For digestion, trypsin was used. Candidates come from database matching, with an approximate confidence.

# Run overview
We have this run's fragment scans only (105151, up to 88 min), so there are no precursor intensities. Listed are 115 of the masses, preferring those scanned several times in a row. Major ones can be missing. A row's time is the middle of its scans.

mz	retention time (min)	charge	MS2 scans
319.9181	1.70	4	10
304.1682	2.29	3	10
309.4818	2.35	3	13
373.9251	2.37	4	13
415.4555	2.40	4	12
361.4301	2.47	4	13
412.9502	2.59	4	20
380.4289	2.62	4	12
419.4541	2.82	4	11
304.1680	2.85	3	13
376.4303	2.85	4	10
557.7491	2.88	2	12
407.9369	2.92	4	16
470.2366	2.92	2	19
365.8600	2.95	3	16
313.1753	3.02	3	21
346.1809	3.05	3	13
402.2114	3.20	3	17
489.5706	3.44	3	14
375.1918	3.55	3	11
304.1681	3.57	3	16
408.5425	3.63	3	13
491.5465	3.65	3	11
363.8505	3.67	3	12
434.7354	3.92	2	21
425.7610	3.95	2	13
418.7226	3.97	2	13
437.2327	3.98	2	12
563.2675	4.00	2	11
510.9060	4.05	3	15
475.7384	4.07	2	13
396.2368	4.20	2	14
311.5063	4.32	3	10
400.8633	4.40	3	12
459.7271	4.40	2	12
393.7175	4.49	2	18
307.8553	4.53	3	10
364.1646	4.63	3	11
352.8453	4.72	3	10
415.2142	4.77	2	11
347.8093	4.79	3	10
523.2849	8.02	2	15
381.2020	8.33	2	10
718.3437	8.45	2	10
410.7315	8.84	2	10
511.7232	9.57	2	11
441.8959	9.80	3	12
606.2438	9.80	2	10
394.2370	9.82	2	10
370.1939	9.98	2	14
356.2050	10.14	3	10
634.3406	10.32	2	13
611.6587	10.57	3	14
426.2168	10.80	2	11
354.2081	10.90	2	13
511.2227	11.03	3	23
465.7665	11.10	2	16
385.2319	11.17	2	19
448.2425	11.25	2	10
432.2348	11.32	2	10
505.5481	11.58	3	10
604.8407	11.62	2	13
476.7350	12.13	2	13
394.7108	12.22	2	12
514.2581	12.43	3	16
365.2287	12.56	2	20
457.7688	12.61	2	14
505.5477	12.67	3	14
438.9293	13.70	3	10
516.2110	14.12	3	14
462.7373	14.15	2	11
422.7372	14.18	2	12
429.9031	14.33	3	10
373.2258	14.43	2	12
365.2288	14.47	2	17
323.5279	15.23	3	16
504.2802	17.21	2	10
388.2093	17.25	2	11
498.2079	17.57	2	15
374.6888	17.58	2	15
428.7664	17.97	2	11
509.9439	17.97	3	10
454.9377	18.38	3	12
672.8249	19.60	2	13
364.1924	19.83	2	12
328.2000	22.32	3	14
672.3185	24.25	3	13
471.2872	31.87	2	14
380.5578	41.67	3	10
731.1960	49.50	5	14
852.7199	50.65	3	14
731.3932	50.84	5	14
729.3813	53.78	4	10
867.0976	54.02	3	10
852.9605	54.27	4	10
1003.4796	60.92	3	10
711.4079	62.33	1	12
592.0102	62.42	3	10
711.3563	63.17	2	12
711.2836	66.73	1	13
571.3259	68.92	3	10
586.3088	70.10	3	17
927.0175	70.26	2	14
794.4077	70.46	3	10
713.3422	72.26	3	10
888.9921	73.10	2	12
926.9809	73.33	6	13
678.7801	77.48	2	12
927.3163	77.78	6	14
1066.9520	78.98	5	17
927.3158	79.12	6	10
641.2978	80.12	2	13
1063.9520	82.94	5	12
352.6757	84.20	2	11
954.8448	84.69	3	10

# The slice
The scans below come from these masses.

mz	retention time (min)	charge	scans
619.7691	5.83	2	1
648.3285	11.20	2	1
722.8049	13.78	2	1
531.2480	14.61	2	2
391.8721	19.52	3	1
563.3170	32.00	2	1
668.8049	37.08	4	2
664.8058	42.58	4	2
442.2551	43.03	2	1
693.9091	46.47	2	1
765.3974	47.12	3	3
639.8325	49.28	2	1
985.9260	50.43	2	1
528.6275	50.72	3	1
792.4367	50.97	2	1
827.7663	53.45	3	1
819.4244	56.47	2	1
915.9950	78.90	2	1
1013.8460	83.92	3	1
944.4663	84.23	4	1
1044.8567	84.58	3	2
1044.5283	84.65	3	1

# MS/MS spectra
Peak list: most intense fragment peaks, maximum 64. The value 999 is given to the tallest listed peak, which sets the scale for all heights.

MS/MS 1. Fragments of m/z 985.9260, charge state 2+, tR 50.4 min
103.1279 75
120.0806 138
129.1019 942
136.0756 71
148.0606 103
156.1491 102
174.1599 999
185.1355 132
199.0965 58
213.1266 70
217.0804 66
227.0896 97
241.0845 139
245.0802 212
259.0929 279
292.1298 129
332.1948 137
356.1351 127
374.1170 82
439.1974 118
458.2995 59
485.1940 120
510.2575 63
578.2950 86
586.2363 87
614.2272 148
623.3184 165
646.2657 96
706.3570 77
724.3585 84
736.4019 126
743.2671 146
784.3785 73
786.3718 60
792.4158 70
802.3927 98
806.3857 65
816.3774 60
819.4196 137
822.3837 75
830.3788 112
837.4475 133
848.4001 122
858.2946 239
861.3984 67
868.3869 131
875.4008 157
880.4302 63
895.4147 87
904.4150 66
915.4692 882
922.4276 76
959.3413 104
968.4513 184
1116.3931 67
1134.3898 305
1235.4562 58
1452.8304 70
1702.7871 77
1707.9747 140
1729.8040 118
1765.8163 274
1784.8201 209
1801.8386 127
Top candidate: LAFYQITPEEEEEDEE
ID confidence: probable, 90%
Fragment annotation:
immonium F 120.0806
immonium Y 136.0756
y1 148.0606
y2-H2O 259.0929
b3 332.1948
y3-H2O 374.1170
b5 623.3184
b6 736.4019
b7 837.4475
y9-H2O 1116.3931
y9 1134.3898
y10 1235.4562

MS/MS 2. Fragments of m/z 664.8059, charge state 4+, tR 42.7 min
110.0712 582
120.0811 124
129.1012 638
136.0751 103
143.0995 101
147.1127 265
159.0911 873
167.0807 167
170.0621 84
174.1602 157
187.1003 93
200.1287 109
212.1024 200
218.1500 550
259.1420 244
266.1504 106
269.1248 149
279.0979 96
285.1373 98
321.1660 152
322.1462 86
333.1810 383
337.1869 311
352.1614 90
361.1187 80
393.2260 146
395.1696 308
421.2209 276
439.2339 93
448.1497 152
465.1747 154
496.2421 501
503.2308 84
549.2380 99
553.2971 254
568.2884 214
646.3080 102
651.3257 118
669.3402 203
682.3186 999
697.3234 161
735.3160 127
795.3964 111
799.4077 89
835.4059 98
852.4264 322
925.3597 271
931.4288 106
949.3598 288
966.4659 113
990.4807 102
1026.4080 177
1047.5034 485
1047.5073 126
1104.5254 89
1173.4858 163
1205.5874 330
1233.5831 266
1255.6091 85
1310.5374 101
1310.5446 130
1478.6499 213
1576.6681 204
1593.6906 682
Top candidate: PSVHFTPSHGWMNDPNGLWYDAK
ID confidence: confident, 99%
Fragment annotation:
immonium H 110.0712
immonium F 120.0811
y1-H2O 129.1012
immonium Y 136.0751
y1 147.1127
immonium W 159.0911
b2-H2O 167.0807
int(PN) 212.1024
y2 218.1500
b3-H2O 266.1504
int(PNG) 269.1248
int(YD) 279.0979
int(HF) 285.1373
y3 333.1810
int(MND) 361.1187
a4 393.2260
b4 421.2209
int(WYD) 465.1747
y4 496.2421
b5 568.2884
b6-H2O 651.3257
b6 669.3402
y5 682.3186
y6 795.3964
b8-H2O 835.4059
y7 852.4264
y8 966.4659
b9 990.4807
b10 1047.5034
a11 1205.5874
b11 1233.5831
b13 1478.6499
b14-NH3 1576.6681
b14 1593.6906

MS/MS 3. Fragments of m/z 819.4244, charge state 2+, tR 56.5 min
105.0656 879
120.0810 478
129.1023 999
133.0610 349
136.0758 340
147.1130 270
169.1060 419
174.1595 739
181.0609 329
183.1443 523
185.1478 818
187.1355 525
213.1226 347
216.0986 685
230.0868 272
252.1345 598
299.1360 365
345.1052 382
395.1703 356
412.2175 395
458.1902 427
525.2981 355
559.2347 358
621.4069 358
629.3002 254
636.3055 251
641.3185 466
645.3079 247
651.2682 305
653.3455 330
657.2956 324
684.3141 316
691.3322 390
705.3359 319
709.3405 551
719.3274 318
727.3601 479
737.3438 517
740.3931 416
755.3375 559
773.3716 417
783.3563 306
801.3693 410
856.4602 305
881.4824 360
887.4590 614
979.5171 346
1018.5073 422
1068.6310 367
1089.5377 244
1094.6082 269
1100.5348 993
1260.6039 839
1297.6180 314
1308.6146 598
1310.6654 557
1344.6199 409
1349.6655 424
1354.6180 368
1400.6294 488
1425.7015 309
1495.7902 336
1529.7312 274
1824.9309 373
Top candidate: LVDPIDEYAFSQLK
ID confidence: probable, 85%
Fragment annotation:
immonium F 120.0810
y1-H2O 129.1023
immonium Y 136.0758
y1 147.1130
b6 653.3455
y7 856.4602
y9 1100.5348
y11 1310.6654
y12 1425.7015

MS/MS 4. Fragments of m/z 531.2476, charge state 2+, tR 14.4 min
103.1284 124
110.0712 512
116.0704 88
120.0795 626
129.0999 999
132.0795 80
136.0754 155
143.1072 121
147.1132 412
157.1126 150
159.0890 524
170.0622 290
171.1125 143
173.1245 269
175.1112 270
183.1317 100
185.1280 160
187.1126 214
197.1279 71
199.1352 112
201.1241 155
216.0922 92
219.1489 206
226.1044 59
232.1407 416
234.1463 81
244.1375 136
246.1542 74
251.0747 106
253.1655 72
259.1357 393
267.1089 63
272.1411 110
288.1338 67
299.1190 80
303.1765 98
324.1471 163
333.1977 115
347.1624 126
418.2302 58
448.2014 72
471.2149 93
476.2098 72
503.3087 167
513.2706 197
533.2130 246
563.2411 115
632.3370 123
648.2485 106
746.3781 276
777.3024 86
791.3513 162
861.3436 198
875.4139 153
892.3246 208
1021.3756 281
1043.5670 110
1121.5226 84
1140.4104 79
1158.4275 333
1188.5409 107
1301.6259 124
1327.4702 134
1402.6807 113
Top candidate: WENALDDAK
ID confidence: confident, 98%
Fragment annotation:
y1 147.1132
immonium W 159.0890
y2-NH3 201.1241
y4-NH3 2+ 216.0922
y5-H2O 2+ 272.1411
a2 288.1338
y4 448.2014
y6 632.3370
y7 746.3781
y8 875.4139

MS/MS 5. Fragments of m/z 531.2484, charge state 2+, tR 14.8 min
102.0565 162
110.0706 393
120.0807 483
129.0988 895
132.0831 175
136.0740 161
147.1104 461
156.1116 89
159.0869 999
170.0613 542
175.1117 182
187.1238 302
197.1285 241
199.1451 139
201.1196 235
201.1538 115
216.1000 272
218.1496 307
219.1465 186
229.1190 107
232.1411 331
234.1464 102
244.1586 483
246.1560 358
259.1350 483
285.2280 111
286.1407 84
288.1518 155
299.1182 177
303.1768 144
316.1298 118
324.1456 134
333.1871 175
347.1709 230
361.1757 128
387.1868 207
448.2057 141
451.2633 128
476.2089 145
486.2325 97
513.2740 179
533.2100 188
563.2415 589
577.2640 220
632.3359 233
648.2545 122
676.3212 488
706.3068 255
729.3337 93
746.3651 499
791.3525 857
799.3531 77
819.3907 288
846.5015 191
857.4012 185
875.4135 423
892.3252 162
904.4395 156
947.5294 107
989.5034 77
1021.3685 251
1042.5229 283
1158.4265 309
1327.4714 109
The same precursor as scan 4 and at about the same time. The peaks in common include that scan's y1, y4, y6, y7 and y8.
Top candidate: WENALDDAK
ID confidence: confident, 99%
Fragment annotation:
immonium E 102.0565
y1 147.1104
y2-NH3 201.1196
y2 218.1496
b2 316.1298
y4 448.2057
y6 632.3359
b6 729.3337
y7 746.3651
y8-H2O 857.4012
y8 875.4135

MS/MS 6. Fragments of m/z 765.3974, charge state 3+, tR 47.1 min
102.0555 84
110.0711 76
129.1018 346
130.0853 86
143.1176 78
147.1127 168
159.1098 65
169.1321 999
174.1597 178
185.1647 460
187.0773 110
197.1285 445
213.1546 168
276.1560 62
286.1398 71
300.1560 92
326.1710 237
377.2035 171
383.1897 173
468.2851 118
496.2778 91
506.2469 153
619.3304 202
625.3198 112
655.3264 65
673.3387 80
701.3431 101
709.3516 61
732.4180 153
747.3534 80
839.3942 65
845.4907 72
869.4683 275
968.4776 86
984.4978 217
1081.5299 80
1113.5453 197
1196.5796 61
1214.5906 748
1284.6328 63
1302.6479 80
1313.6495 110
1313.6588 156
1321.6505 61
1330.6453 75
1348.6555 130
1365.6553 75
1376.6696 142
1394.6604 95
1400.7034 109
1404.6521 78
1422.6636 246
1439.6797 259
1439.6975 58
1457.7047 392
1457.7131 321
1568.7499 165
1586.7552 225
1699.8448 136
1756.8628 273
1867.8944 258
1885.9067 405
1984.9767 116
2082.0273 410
Top candidate: VLPVEGLEGSVTEDHLLETEK
ID confidence: confident, 99%
Fragment annotation:
immonium E 102.0555
immonium H 110.0711
y1-H2O 129.1018
y1-NH3 130.0853
y1 147.1127
int(PV-CO) 169.1321
a2 185.1647
int(PV) 197.1285
y2 276.1560
int(VEG) 286.1398
int(EGL) 300.1560
int(PVE) 326.1710
y3 377.2035
int(PVEGL) 496.2778
y4 506.2469
y5 619.3304
int(PVEGLE) 625.3198
y6 732.4180
y7 869.4683
y8 984.4978
y9 1113.5453
y10-H2O 1196.5796
y10 1214.5906
y11 1313.6588
y12 1400.7034
y13-H2O 1439.6975
y13 1457.7131
y14-H2O 1568.7499
y14 1586.7552
y15 1699.8448
y16 1756.8628
y17-H2O 1867.8944
y17 1885.9067
y18 1984.9767
y19 2082.0273

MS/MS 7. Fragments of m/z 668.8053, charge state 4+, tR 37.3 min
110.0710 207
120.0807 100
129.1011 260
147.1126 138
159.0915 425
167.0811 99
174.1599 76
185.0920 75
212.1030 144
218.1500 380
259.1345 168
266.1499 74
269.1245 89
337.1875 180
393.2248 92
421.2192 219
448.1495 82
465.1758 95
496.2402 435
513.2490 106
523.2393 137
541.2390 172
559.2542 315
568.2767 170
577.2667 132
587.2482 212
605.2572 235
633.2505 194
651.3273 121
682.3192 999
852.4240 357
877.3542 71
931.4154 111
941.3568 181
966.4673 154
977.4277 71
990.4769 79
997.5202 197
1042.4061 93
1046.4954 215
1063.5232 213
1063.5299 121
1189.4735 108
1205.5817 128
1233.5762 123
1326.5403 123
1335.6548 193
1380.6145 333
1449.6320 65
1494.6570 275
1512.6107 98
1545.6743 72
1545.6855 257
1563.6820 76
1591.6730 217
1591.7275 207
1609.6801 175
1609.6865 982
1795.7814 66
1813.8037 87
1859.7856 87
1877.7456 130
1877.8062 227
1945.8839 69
Compared with scan 2, the neutral mass is about 16.00 Da heavier. Recurring here: scan 2's b9, b11, y1, y2, y4, y5, y7 and y8. Shifted by that mass: that scan's b13 to 1494.6570, b14 to 1609.6865.
Top candidate: PSVHFTPSHGWM[Oxidation]NDPNGLWYDAK
ID confidence: probable, 95%
Fragment annotation:
immonium H 110.0710
immonium F 120.0807
y1-H2O 129.1011
y1 147.1126
immonium W 159.0915
b2-H2O 167.0811
b2 185.0920
int(PN) 212.1030
y2 218.1500
b3-H2O 266.1499
int(PNG) 269.1245
a4 393.2248
b4 421.2192
int(WYD) 465.1758
y4 496.2402
b6-H2O 651.3273
y5 682.3192
y7 852.4240
y8 966.4673
b9 990.4769
y9-NH3 1046.4954
y9 1063.5232
a11 1205.5817
b11 1233.5762
b12 1380.6145
b13 1494.6570
b14-CH4SO 1545.6855
b14-H2O 1591.6730
b14 1609.6865
b17-CH4SO 1813.8037
b17-H2O 1859.7856
b17 1877.8062

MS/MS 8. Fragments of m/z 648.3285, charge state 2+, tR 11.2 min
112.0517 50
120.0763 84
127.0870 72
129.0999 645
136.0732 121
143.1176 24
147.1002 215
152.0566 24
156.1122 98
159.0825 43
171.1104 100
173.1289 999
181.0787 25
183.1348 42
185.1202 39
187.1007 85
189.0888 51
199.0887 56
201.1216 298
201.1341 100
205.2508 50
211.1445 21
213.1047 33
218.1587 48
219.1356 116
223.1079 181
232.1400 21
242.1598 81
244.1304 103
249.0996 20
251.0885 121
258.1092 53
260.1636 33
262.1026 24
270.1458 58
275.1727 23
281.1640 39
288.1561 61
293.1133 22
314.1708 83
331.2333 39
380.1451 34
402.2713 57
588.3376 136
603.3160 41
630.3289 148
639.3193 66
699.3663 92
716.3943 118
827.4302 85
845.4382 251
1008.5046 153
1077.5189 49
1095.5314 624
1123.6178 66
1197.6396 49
Top candidate: TVSYEQGEALAK
ID confidence: confident, 99%
Fragment annotation:
immonium Y 136.0732
a2 173.1289
b2 201.1216
int(EQ) 258.1092
a3 260.1636
b3-H2O 270.1458
b3 288.1561
int(YE) 293.1133
int(EAL) 314.1708
y3 331.2333
int(SYE) 380.1451
y4 402.2713
y6 588.3376
precursor-H2O 2+ 639.3193
y7-NH3 699.3663
y7 716.3943
y8-H2O 827.4302
y8 845.4382
y9 1008.5046
y10-H2O 1077.5189
y10 1095.5314

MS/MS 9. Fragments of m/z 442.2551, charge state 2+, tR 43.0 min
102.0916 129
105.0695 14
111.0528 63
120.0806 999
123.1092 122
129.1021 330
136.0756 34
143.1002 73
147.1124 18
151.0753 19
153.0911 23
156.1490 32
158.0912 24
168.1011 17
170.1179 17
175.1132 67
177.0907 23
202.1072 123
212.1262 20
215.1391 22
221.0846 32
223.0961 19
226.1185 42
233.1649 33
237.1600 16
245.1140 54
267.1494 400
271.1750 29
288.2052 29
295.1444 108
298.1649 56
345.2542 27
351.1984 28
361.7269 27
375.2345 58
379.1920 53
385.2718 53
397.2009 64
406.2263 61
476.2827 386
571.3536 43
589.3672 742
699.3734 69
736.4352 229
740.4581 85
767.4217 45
Top candidate: FFITSLR
ID confidence: possible, 45%
Also possible: FFITSIR - possible, 45%
The sequence fits with Ile and with Leu.
Fragment annotation, taking the likeliest candidate:
immonium F 120.0806
y1-NH3 158.0912
int(IT) 215.1391
a2 267.1494
y2-NH3 271.1750
y2 288.2052
b2 295.1444
y3 375.2345
y4 476.2827
y5-H2O 571.3536
y5 589.3672
y6 736.4352

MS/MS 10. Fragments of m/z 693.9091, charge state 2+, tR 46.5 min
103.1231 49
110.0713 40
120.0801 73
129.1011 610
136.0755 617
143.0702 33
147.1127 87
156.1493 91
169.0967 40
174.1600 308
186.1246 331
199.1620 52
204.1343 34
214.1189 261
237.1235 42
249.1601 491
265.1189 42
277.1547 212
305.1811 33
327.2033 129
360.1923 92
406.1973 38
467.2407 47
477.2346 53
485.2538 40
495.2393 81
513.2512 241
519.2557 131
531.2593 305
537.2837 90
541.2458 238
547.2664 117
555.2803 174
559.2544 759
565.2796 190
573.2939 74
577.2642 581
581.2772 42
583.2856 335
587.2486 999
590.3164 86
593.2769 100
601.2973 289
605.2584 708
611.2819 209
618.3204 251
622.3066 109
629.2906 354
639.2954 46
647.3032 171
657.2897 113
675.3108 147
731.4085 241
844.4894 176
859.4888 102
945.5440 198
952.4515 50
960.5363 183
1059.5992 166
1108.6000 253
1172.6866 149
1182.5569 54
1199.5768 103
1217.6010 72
Top candidate: NVIVTGIVLASDGK selected as M+1
ID confidence: probable, 90%
Fragment annotation:
y1-H2O 129.1011
y1 147.1127
a2 186.1246
y2 204.1343
b2 214.1189
b3 327.2033
y4 406.1973
y5 477.2346
y6-NH3 573.2939
y6 590.3164
y9 859.4888
y10 960.5363
y11 1059.5992
y12 1172.6866

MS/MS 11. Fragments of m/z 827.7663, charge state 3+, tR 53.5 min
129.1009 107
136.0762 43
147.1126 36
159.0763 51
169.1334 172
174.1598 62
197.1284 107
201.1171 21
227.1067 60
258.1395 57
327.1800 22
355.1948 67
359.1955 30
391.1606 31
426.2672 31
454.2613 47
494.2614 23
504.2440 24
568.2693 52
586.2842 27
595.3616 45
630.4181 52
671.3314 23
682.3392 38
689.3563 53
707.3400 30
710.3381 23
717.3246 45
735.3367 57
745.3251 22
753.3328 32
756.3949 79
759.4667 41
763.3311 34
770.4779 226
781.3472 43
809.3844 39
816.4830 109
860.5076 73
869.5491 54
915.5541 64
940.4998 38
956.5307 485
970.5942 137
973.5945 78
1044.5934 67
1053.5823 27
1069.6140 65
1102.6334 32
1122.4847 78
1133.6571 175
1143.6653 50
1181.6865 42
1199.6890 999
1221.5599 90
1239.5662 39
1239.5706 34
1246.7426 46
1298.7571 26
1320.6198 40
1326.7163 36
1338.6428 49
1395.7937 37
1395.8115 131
Top candidate: EPM[Oxidation]VLGHESSGVVVEVGEAVTLVK
ID confidence: probable, 90%
Fragment annotation:
y1-H2O 129.1009
y1 147.1126
b2 227.1067
b5 586.2842
y6 630.4181
y7 759.4667
y8 816.4830
y9 915.5541
y10 1044.5934
b11-H2O 1122.4847
y11 1143.6653
b12-H2O 1221.5599
b12 1239.5662
b13-H2O 1320.6198
b13 1338.6428
Likely also present: TGVPVPELTEGTVLIK (2+, m/z 826.98): b2 159.0763, b4 355.1948, y8 860.5076, y9 973.5945, y10 1102.6334, y11 1199.6890, y12 1298.7571, y13 1395.8115

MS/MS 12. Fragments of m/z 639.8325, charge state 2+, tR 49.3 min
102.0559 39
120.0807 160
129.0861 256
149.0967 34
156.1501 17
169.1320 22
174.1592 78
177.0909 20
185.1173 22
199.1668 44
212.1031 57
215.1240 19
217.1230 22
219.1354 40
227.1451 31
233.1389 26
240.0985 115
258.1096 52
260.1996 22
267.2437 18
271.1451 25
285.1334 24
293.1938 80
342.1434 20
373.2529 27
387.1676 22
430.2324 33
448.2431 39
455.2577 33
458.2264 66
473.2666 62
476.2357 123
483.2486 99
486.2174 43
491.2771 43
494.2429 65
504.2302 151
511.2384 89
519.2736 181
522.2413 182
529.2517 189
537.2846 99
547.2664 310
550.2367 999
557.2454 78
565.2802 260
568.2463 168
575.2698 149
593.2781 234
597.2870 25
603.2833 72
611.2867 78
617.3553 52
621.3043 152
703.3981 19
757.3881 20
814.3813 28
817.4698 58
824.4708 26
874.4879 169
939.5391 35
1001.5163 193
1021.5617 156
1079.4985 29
Top candidate: EQFGSLDELIK
ID confidence: probable, 85%
Fragment annotation:
a1 102.0559
immonium F 120.0807
b2-H2O 240.0985
b2 258.1096
y2 260.1996
b3-H2O 387.1676
y5 617.3553
y7 817.4698
y8 874.4879
y9 1021.5617

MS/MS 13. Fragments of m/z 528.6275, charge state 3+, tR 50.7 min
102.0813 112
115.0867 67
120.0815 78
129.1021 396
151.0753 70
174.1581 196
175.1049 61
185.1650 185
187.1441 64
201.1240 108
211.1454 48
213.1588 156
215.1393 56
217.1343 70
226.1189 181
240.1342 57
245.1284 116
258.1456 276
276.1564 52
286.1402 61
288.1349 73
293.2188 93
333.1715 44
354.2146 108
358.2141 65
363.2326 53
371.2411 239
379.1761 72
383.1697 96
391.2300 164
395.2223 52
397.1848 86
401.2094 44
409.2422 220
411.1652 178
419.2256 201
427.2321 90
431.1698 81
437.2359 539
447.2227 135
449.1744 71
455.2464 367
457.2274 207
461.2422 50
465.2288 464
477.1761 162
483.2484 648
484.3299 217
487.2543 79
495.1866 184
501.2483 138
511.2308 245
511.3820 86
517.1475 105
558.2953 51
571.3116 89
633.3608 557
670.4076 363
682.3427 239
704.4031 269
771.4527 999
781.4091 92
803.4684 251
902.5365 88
Top candidate: LVEDPQVVAPFLEK
ID confidence: confident, 99%
Fragment annotation:
immonium F 120.0815
y1-H2O 129.1021
a2 185.1650
b2 213.1588
y2-H2O 258.1456
y2 276.1564
int(PFL) 358.2141
b4 457.2274
int(PFLE) 487.2543
y5 633.3608
b6 682.3427
y6 704.4031
b7 781.4091
y7 803.4684
y8 902.5365

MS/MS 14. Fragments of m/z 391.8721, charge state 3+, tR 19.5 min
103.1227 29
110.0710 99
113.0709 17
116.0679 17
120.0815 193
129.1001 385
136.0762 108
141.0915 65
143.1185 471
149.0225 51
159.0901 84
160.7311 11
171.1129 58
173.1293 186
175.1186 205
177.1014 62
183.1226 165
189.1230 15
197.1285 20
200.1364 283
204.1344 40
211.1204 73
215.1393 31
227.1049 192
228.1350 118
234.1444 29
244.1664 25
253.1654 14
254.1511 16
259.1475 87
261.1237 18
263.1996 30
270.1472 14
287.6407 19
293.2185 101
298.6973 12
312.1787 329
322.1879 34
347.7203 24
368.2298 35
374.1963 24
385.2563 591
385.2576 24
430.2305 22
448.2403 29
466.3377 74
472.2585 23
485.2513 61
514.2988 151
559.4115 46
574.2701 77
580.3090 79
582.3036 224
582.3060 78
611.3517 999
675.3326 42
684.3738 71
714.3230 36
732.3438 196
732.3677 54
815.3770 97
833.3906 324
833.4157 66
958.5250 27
Top candidate: INITGTFDHR
ID confidence: confident, 99%
Fragment annotation:
immonium H 110.0710
immonium F 120.0815
y1 175.1186
b2 228.1350
y4 2+ 287.6407
y2 312.1787
y4 574.2701
y6 732.3438
y7-H2O 815.3770
y7 833.3906

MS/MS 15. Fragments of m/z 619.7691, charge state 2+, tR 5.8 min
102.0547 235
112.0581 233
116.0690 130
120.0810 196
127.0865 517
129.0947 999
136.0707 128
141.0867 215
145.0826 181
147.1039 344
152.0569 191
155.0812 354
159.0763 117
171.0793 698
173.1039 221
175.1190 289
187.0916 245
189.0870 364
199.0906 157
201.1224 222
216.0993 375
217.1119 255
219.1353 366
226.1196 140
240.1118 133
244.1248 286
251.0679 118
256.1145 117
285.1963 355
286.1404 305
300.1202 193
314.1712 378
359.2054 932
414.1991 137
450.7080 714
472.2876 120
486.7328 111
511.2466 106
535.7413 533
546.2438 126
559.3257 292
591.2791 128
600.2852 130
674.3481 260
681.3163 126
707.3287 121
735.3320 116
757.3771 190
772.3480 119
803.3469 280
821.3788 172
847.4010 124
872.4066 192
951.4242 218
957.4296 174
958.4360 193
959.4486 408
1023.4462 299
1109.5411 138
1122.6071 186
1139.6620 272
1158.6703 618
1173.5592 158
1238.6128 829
Top candidate: TNSDM[Oxidation]DSIPSR
ID confidence: confident, 99%
Fragment annotation:
y1 175.1190
b2 216.0993
y3 359.2054
y4 472.2876
y5 559.3257
y6 674.3481
y7 821.3788
y9-CH4SO 959.4486
y9 1023.4462

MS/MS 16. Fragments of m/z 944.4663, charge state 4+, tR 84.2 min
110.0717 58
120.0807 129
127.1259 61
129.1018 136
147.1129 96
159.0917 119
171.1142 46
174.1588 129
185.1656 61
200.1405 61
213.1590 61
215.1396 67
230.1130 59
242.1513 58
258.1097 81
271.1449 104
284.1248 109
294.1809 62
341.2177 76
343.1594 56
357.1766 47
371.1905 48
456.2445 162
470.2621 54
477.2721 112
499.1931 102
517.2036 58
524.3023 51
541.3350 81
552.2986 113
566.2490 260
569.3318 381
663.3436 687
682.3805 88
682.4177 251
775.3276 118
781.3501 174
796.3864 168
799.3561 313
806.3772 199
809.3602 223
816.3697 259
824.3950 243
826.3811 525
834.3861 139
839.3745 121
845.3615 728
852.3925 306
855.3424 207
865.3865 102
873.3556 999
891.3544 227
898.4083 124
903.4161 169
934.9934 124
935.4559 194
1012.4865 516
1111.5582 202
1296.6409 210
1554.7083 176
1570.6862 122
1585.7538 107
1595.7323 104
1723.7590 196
Top candidate: IVENLIPADPANPDSTEM[Oxidation]LIQEAGQVWYPNSAFK selected as M+1
ID confidence: possible, 45%
Also possible: IVENLIP[Oxidation]ADPANPDSTEMLIQEAGQVWYPNSAFK selected as M+1 - unlikely, 15%; IVENLIPADP[Oxidation]ANPDSTEMLIQEAGQVWYPNSAFK selected as M+1 - unlikely, 15%; IVENLIPADPANP[Oxidation]DSTEMLIQEAGQVWYPNSAFK selected as M+1 - unlikely, 15%
Positional isomers that this scan does not fully resolve.
Fragment annotation, taking the likeliest candidate:
immonium F 120.0807
y1-H2O 129.1018
y1 147.1129
immonium W 159.0917
a2 185.1656
b2 213.1590
int(EAG) 258.1097
int(PAD) 284.1248
y2 294.1809
int(NLI) 341.2177
int(VEN) 343.1594
int(ENL) 357.1766
int(IQE) 371.1905
b4 456.2445
int(ENLI) 470.2621
a5 541.3350
b5-NH3 552.2986
b5 569.3318
y6 663.3436
b6 682.4177
y8 1012.4865
y9 1111.5582
y11 1296.6409

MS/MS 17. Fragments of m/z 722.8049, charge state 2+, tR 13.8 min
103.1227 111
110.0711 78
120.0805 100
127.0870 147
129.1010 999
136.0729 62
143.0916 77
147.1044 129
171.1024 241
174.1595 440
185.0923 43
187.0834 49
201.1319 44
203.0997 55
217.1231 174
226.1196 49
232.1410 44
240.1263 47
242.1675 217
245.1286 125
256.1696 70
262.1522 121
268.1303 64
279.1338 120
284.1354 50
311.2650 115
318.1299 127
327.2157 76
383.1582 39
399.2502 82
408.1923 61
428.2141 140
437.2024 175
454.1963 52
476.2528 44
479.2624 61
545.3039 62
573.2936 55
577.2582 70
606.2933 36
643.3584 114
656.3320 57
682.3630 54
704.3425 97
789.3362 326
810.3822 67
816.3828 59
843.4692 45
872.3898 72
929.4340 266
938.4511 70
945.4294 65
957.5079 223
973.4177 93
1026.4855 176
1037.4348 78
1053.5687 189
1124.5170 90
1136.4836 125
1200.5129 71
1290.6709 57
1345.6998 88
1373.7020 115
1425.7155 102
Top candidate: PFYTM[Oxidation]PDAEDSR
ID confidence: likely, 75%
Fragment annotation:
immonium F 120.0805
b2 245.1286
y2 262.1522
b3 408.1923
y5 577.2582
y7 789.3362
y9-CH4SO 973.4177
y10-CH4SO 1136.4836

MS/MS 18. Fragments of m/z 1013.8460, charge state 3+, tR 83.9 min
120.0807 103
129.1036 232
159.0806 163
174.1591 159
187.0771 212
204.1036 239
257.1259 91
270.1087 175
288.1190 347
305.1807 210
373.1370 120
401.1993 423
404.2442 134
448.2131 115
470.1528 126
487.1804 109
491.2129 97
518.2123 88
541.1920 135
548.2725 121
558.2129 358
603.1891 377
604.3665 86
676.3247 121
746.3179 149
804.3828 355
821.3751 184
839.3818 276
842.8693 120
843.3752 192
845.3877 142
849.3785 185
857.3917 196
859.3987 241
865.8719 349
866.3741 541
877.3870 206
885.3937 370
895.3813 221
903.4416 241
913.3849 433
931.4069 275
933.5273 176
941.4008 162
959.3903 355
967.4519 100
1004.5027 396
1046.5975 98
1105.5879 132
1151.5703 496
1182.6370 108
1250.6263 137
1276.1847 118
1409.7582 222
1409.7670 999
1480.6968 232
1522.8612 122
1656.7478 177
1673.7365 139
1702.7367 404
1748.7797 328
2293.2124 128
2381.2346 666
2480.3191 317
Top candidate: DADANAVSSDDLIDLLPEHITIDSIVTGK selected as M+2
ID confidence: probable, 90%
Fragment annotation:
y1-H2O 129.1036
int(ANA) 257.1259
y3 305.1807
b4 373.1370
y4 404.2442
b5-NH3 470.1528
b5 487.1804
b6-NH3 541.1920
b6 558.2129
y6 604.3665
y9 933.5273
y10 1046.5975
b22-NH3 2+ 1151.5703
y24 2+ 1276.1847
y13 1409.7670
y14 1522.8612
y22 2381.2346
y23 2480.3191

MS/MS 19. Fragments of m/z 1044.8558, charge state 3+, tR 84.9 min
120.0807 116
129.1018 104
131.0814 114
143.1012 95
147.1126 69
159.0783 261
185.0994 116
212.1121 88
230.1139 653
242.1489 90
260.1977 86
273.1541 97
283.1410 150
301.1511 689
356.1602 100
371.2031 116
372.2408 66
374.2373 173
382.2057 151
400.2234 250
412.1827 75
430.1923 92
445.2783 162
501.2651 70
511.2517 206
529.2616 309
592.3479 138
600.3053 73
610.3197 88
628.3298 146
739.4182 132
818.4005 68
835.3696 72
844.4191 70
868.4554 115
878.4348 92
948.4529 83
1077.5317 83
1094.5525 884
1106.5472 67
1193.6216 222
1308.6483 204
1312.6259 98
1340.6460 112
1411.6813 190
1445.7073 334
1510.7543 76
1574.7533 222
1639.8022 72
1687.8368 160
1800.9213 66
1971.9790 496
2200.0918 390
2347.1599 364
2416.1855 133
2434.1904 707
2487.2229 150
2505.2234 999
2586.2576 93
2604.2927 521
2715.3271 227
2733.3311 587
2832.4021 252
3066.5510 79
Top candidate: SAAAVEVASFLN[Deamidated]GNIIEHDVPEEFFANLK
ID confidence: probable, 90%
Fragment annotation:
immonium F 120.0807
y1-H2O 129.1018
a2 131.0814
y1 147.1126
b2 159.0783
b3 230.1139
int(AAV) 242.1489
y2 260.1977
a4 273.1541
b4-H2O 283.1410
b4 301.1511
y3 374.2373
b5-H2O 382.2057
b5 400.2234
y4 445.2783
a6 501.2651
b6-H2O 511.2517
b6 529.2616
y5 592.3479
b7-H2O 610.3197
b7 628.3298
y6 739.4182
y14 2+ 844.4191
y7 868.4554
y9-NH3 1077.5317
y9 1094.5525
y10 1193.6216
y11 1308.6483
y13 1574.7533
b17 1687.8368
y15 1800.9213
y17 1971.9790
y19 2200.0918
y20 2347.1599
y21-H2O 2416.1855
y21 2434.1904
y22-H2O 2487.2229
y22 2505.2234
y23-H2O 2586.2576
y23 2604.2927
y24-H2O 2715.3271
y24 2733.3311
y25 2832.4021

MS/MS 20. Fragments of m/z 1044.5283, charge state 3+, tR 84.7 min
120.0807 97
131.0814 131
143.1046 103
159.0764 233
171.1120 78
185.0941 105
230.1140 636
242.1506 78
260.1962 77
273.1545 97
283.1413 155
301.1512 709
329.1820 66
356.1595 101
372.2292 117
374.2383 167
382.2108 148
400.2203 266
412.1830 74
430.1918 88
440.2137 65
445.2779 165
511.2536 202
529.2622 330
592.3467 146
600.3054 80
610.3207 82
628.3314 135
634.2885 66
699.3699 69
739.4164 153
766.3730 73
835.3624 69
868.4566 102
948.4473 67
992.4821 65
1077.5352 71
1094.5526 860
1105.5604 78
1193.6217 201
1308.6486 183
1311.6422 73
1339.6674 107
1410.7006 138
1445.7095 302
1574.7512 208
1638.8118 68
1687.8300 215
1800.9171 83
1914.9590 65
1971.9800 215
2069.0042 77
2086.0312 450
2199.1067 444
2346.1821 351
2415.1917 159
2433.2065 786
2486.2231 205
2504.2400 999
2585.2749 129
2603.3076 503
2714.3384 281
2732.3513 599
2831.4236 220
Compared with scan 19, the neutral mass is about 0.98 Da lighter. Recurring here: that scan's y6, y7, y9, y10, y11, y13, y15 and y17. Shifted by that mass: that scan's y19 to 2199.1067, y20 to 2346.1821, y21 to 2433.2065, y22 to 2504.2400, y23 to 2603.3076.
Top candidate: SAAAVEVASFLNGNIIEHDVPEEFFANLK
ID confidence: confident, 99%
Fragment annotation:
immonium F 120.0807
a2 131.0814
b2 159.0764
int(AV) 171.1120
b3 230.1140
int(AAV) 242.1506
y2 260.1962
a4 273.1545
b4-H2O 283.1413
b4 301.1512
y3 374.2383
b5-H2O 382.2108
b5 400.2203
y4 445.2779
b6-H2O 511.2536
b6 529.2622
y5 592.3467
b7-H2O 610.3207
b7 628.3314
b8 699.3699
y6 739.4164
y7 868.4566
y9-NH3 1077.5352
y9 1094.5526
y10 1193.6217
y11 1308.6486
y12 1445.7095
y13 1574.7512
y14 1687.8300
y15 1800.9171
y16 1914.9590
y17 1971.9800
y18-NH3 2069.0042
y18 2086.0312
y19 2199.1067
y20 2346.1821
y21-H2O 2415.1917
y21 2433.2065
y22-H2O 2486.2231
y22 2504.2400
y23 2603.3076
y24-H2O 2714.3384
y24 2732.3513
y25 2831.4236

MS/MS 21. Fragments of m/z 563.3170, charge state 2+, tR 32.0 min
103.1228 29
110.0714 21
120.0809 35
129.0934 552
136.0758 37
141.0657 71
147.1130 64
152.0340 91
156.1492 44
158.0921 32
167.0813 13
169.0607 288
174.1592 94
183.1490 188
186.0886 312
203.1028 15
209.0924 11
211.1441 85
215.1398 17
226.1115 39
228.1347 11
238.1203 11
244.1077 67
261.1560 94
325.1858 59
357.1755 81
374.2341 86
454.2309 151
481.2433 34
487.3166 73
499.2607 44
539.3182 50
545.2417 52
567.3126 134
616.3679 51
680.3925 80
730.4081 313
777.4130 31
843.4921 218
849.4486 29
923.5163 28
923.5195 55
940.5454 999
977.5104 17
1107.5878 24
Top candidate: GQPLNELLNK
ID confidence: confident, 99%
Fragment annotation:
y1 147.1130
a2 158.0921
b2-NH3 169.0607
int(PL-CO) 183.1490
b2 186.0886
int(PL) 211.1441
int(LN) 228.1347
y2 261.1560
int(PLN) 325.1858
int(LNE) 357.1755
y3 374.2341
int(PLNE) 454.2309
y4 487.3166
int(PLNEL) 567.3126
y5 616.3679
int(PLNELL) 680.3925
y6 730.4081
y7 843.4921
y8-NH3 923.5195
y8 940.5454

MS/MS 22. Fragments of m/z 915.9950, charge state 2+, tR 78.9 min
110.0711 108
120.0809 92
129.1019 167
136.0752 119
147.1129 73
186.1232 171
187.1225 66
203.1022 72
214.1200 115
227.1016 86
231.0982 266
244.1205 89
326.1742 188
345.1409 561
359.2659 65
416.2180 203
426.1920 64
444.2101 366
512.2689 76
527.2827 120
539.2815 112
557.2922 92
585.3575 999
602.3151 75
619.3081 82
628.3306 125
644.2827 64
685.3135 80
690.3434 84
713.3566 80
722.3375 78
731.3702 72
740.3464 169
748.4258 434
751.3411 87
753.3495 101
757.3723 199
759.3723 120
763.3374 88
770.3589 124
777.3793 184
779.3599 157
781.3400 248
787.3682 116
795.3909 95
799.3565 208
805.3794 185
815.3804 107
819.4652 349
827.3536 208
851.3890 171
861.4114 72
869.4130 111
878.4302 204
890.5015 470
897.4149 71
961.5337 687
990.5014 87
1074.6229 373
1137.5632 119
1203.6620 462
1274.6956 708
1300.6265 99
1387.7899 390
Top candidate: TENVLAEIAAAYPEVLK
ID confidence: confident, 99%
Fragment annotation:
y1-H2O 129.1019
immonium Y 136.0752
y1 147.1129
int(NV-CO) 186.1232
a2 203.1022
int(NV) 214.1200
int(PE) 227.1016
b2 231.0982
int(PEV) 326.1742
b3 345.1409
y3 359.2659
b4 444.2101
b5-H2O 539.2815
b5 557.2922
y5 585.3575
b6 628.3306
b7-NH3 740.3464
y6 748.4258
b7 757.3723
y7 819.4652
y8 890.5015
y9 961.5337
y10 1074.6229
y11 1203.6620
y12 1274.6956
y13 1387.7899

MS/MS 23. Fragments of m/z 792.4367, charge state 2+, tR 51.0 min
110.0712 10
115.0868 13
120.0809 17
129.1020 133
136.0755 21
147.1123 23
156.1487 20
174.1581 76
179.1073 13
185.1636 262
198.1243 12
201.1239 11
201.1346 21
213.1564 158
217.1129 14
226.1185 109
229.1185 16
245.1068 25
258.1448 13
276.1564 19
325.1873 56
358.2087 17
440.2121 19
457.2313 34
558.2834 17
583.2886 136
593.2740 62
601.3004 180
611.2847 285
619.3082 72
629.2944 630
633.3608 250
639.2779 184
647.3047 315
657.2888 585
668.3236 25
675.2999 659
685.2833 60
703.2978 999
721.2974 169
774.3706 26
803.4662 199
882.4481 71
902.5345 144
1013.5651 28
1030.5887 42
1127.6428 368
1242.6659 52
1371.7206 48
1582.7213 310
The same neutral mass as scan 13, in a different charge state and at about the same time. Shared peaks include that scan's b2, b4, y2, y5, y7 and y8.
Top candidate: LVEDPQVVAPFLEK
ID confidence: confident, 99%
Fragment annotation:
immonium F 120.0809
y1-H2O 129.1020
y1 147.1123
a2 185.1636
b2 213.1564
y2-H2O 258.1448
y2 276.1564
int(PQV) 325.1873
int(DPQV) 440.2121
b4 457.2313
y5 633.3608
y7 803.4662
y8 902.5345
y9-NH3 1013.5651
y9 1030.5887
y10 1127.6428
y11 1242.6659
y12 1371.7206

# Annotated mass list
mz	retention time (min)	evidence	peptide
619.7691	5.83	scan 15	TNSDM[Oxidation]DSIPSR
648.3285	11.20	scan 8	TVSYEQGEALAK
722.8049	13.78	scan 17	PFYTM[Oxidation]PDAEDSR (uncertain)
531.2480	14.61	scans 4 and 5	WENALDDAK
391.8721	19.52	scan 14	INITGTFDHR
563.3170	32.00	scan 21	GQPLNELLNK
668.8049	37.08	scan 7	PSVHFTPSHGWM[Oxidation]NDPNGLWYDAK
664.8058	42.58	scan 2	PSVHFTPSHGWMNDPNGLWYDAK
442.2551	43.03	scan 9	FFITSLR (I or L uncertain)
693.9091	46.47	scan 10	NVIVTGIVLASDGK selected as M+1
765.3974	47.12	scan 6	VLPVEGLEGSVTEDHLLETEK
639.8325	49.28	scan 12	EQFGSLDELIK
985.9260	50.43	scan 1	LAFYQITPEEEEEDEE
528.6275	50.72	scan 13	LVEDPQVVAPFLEK
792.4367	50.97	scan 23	LVEDPQVVAPFLEK
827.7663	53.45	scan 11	EPM[Oxidation]VLGHESSGVVVEVGEAVTLVK
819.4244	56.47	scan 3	LVDPIDEYAFSQLK
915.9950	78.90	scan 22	TENVLAEIAAAYPEVLK
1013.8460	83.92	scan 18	DADANAVSSDDLIDLLPEHITIDSIVTGK selected as M+2
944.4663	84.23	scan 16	IVENLIPADPANPDSTEM[Oxidation]LIQEAGQVWYPNSAFK selected as M+1 (site uncertain)
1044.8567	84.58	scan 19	SAAAVEVASFLN[Deamidated]GNIIEHDVPEEFFANLK
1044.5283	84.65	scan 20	SAAAVEVASFLNGNIIEHDVPEEFFANLK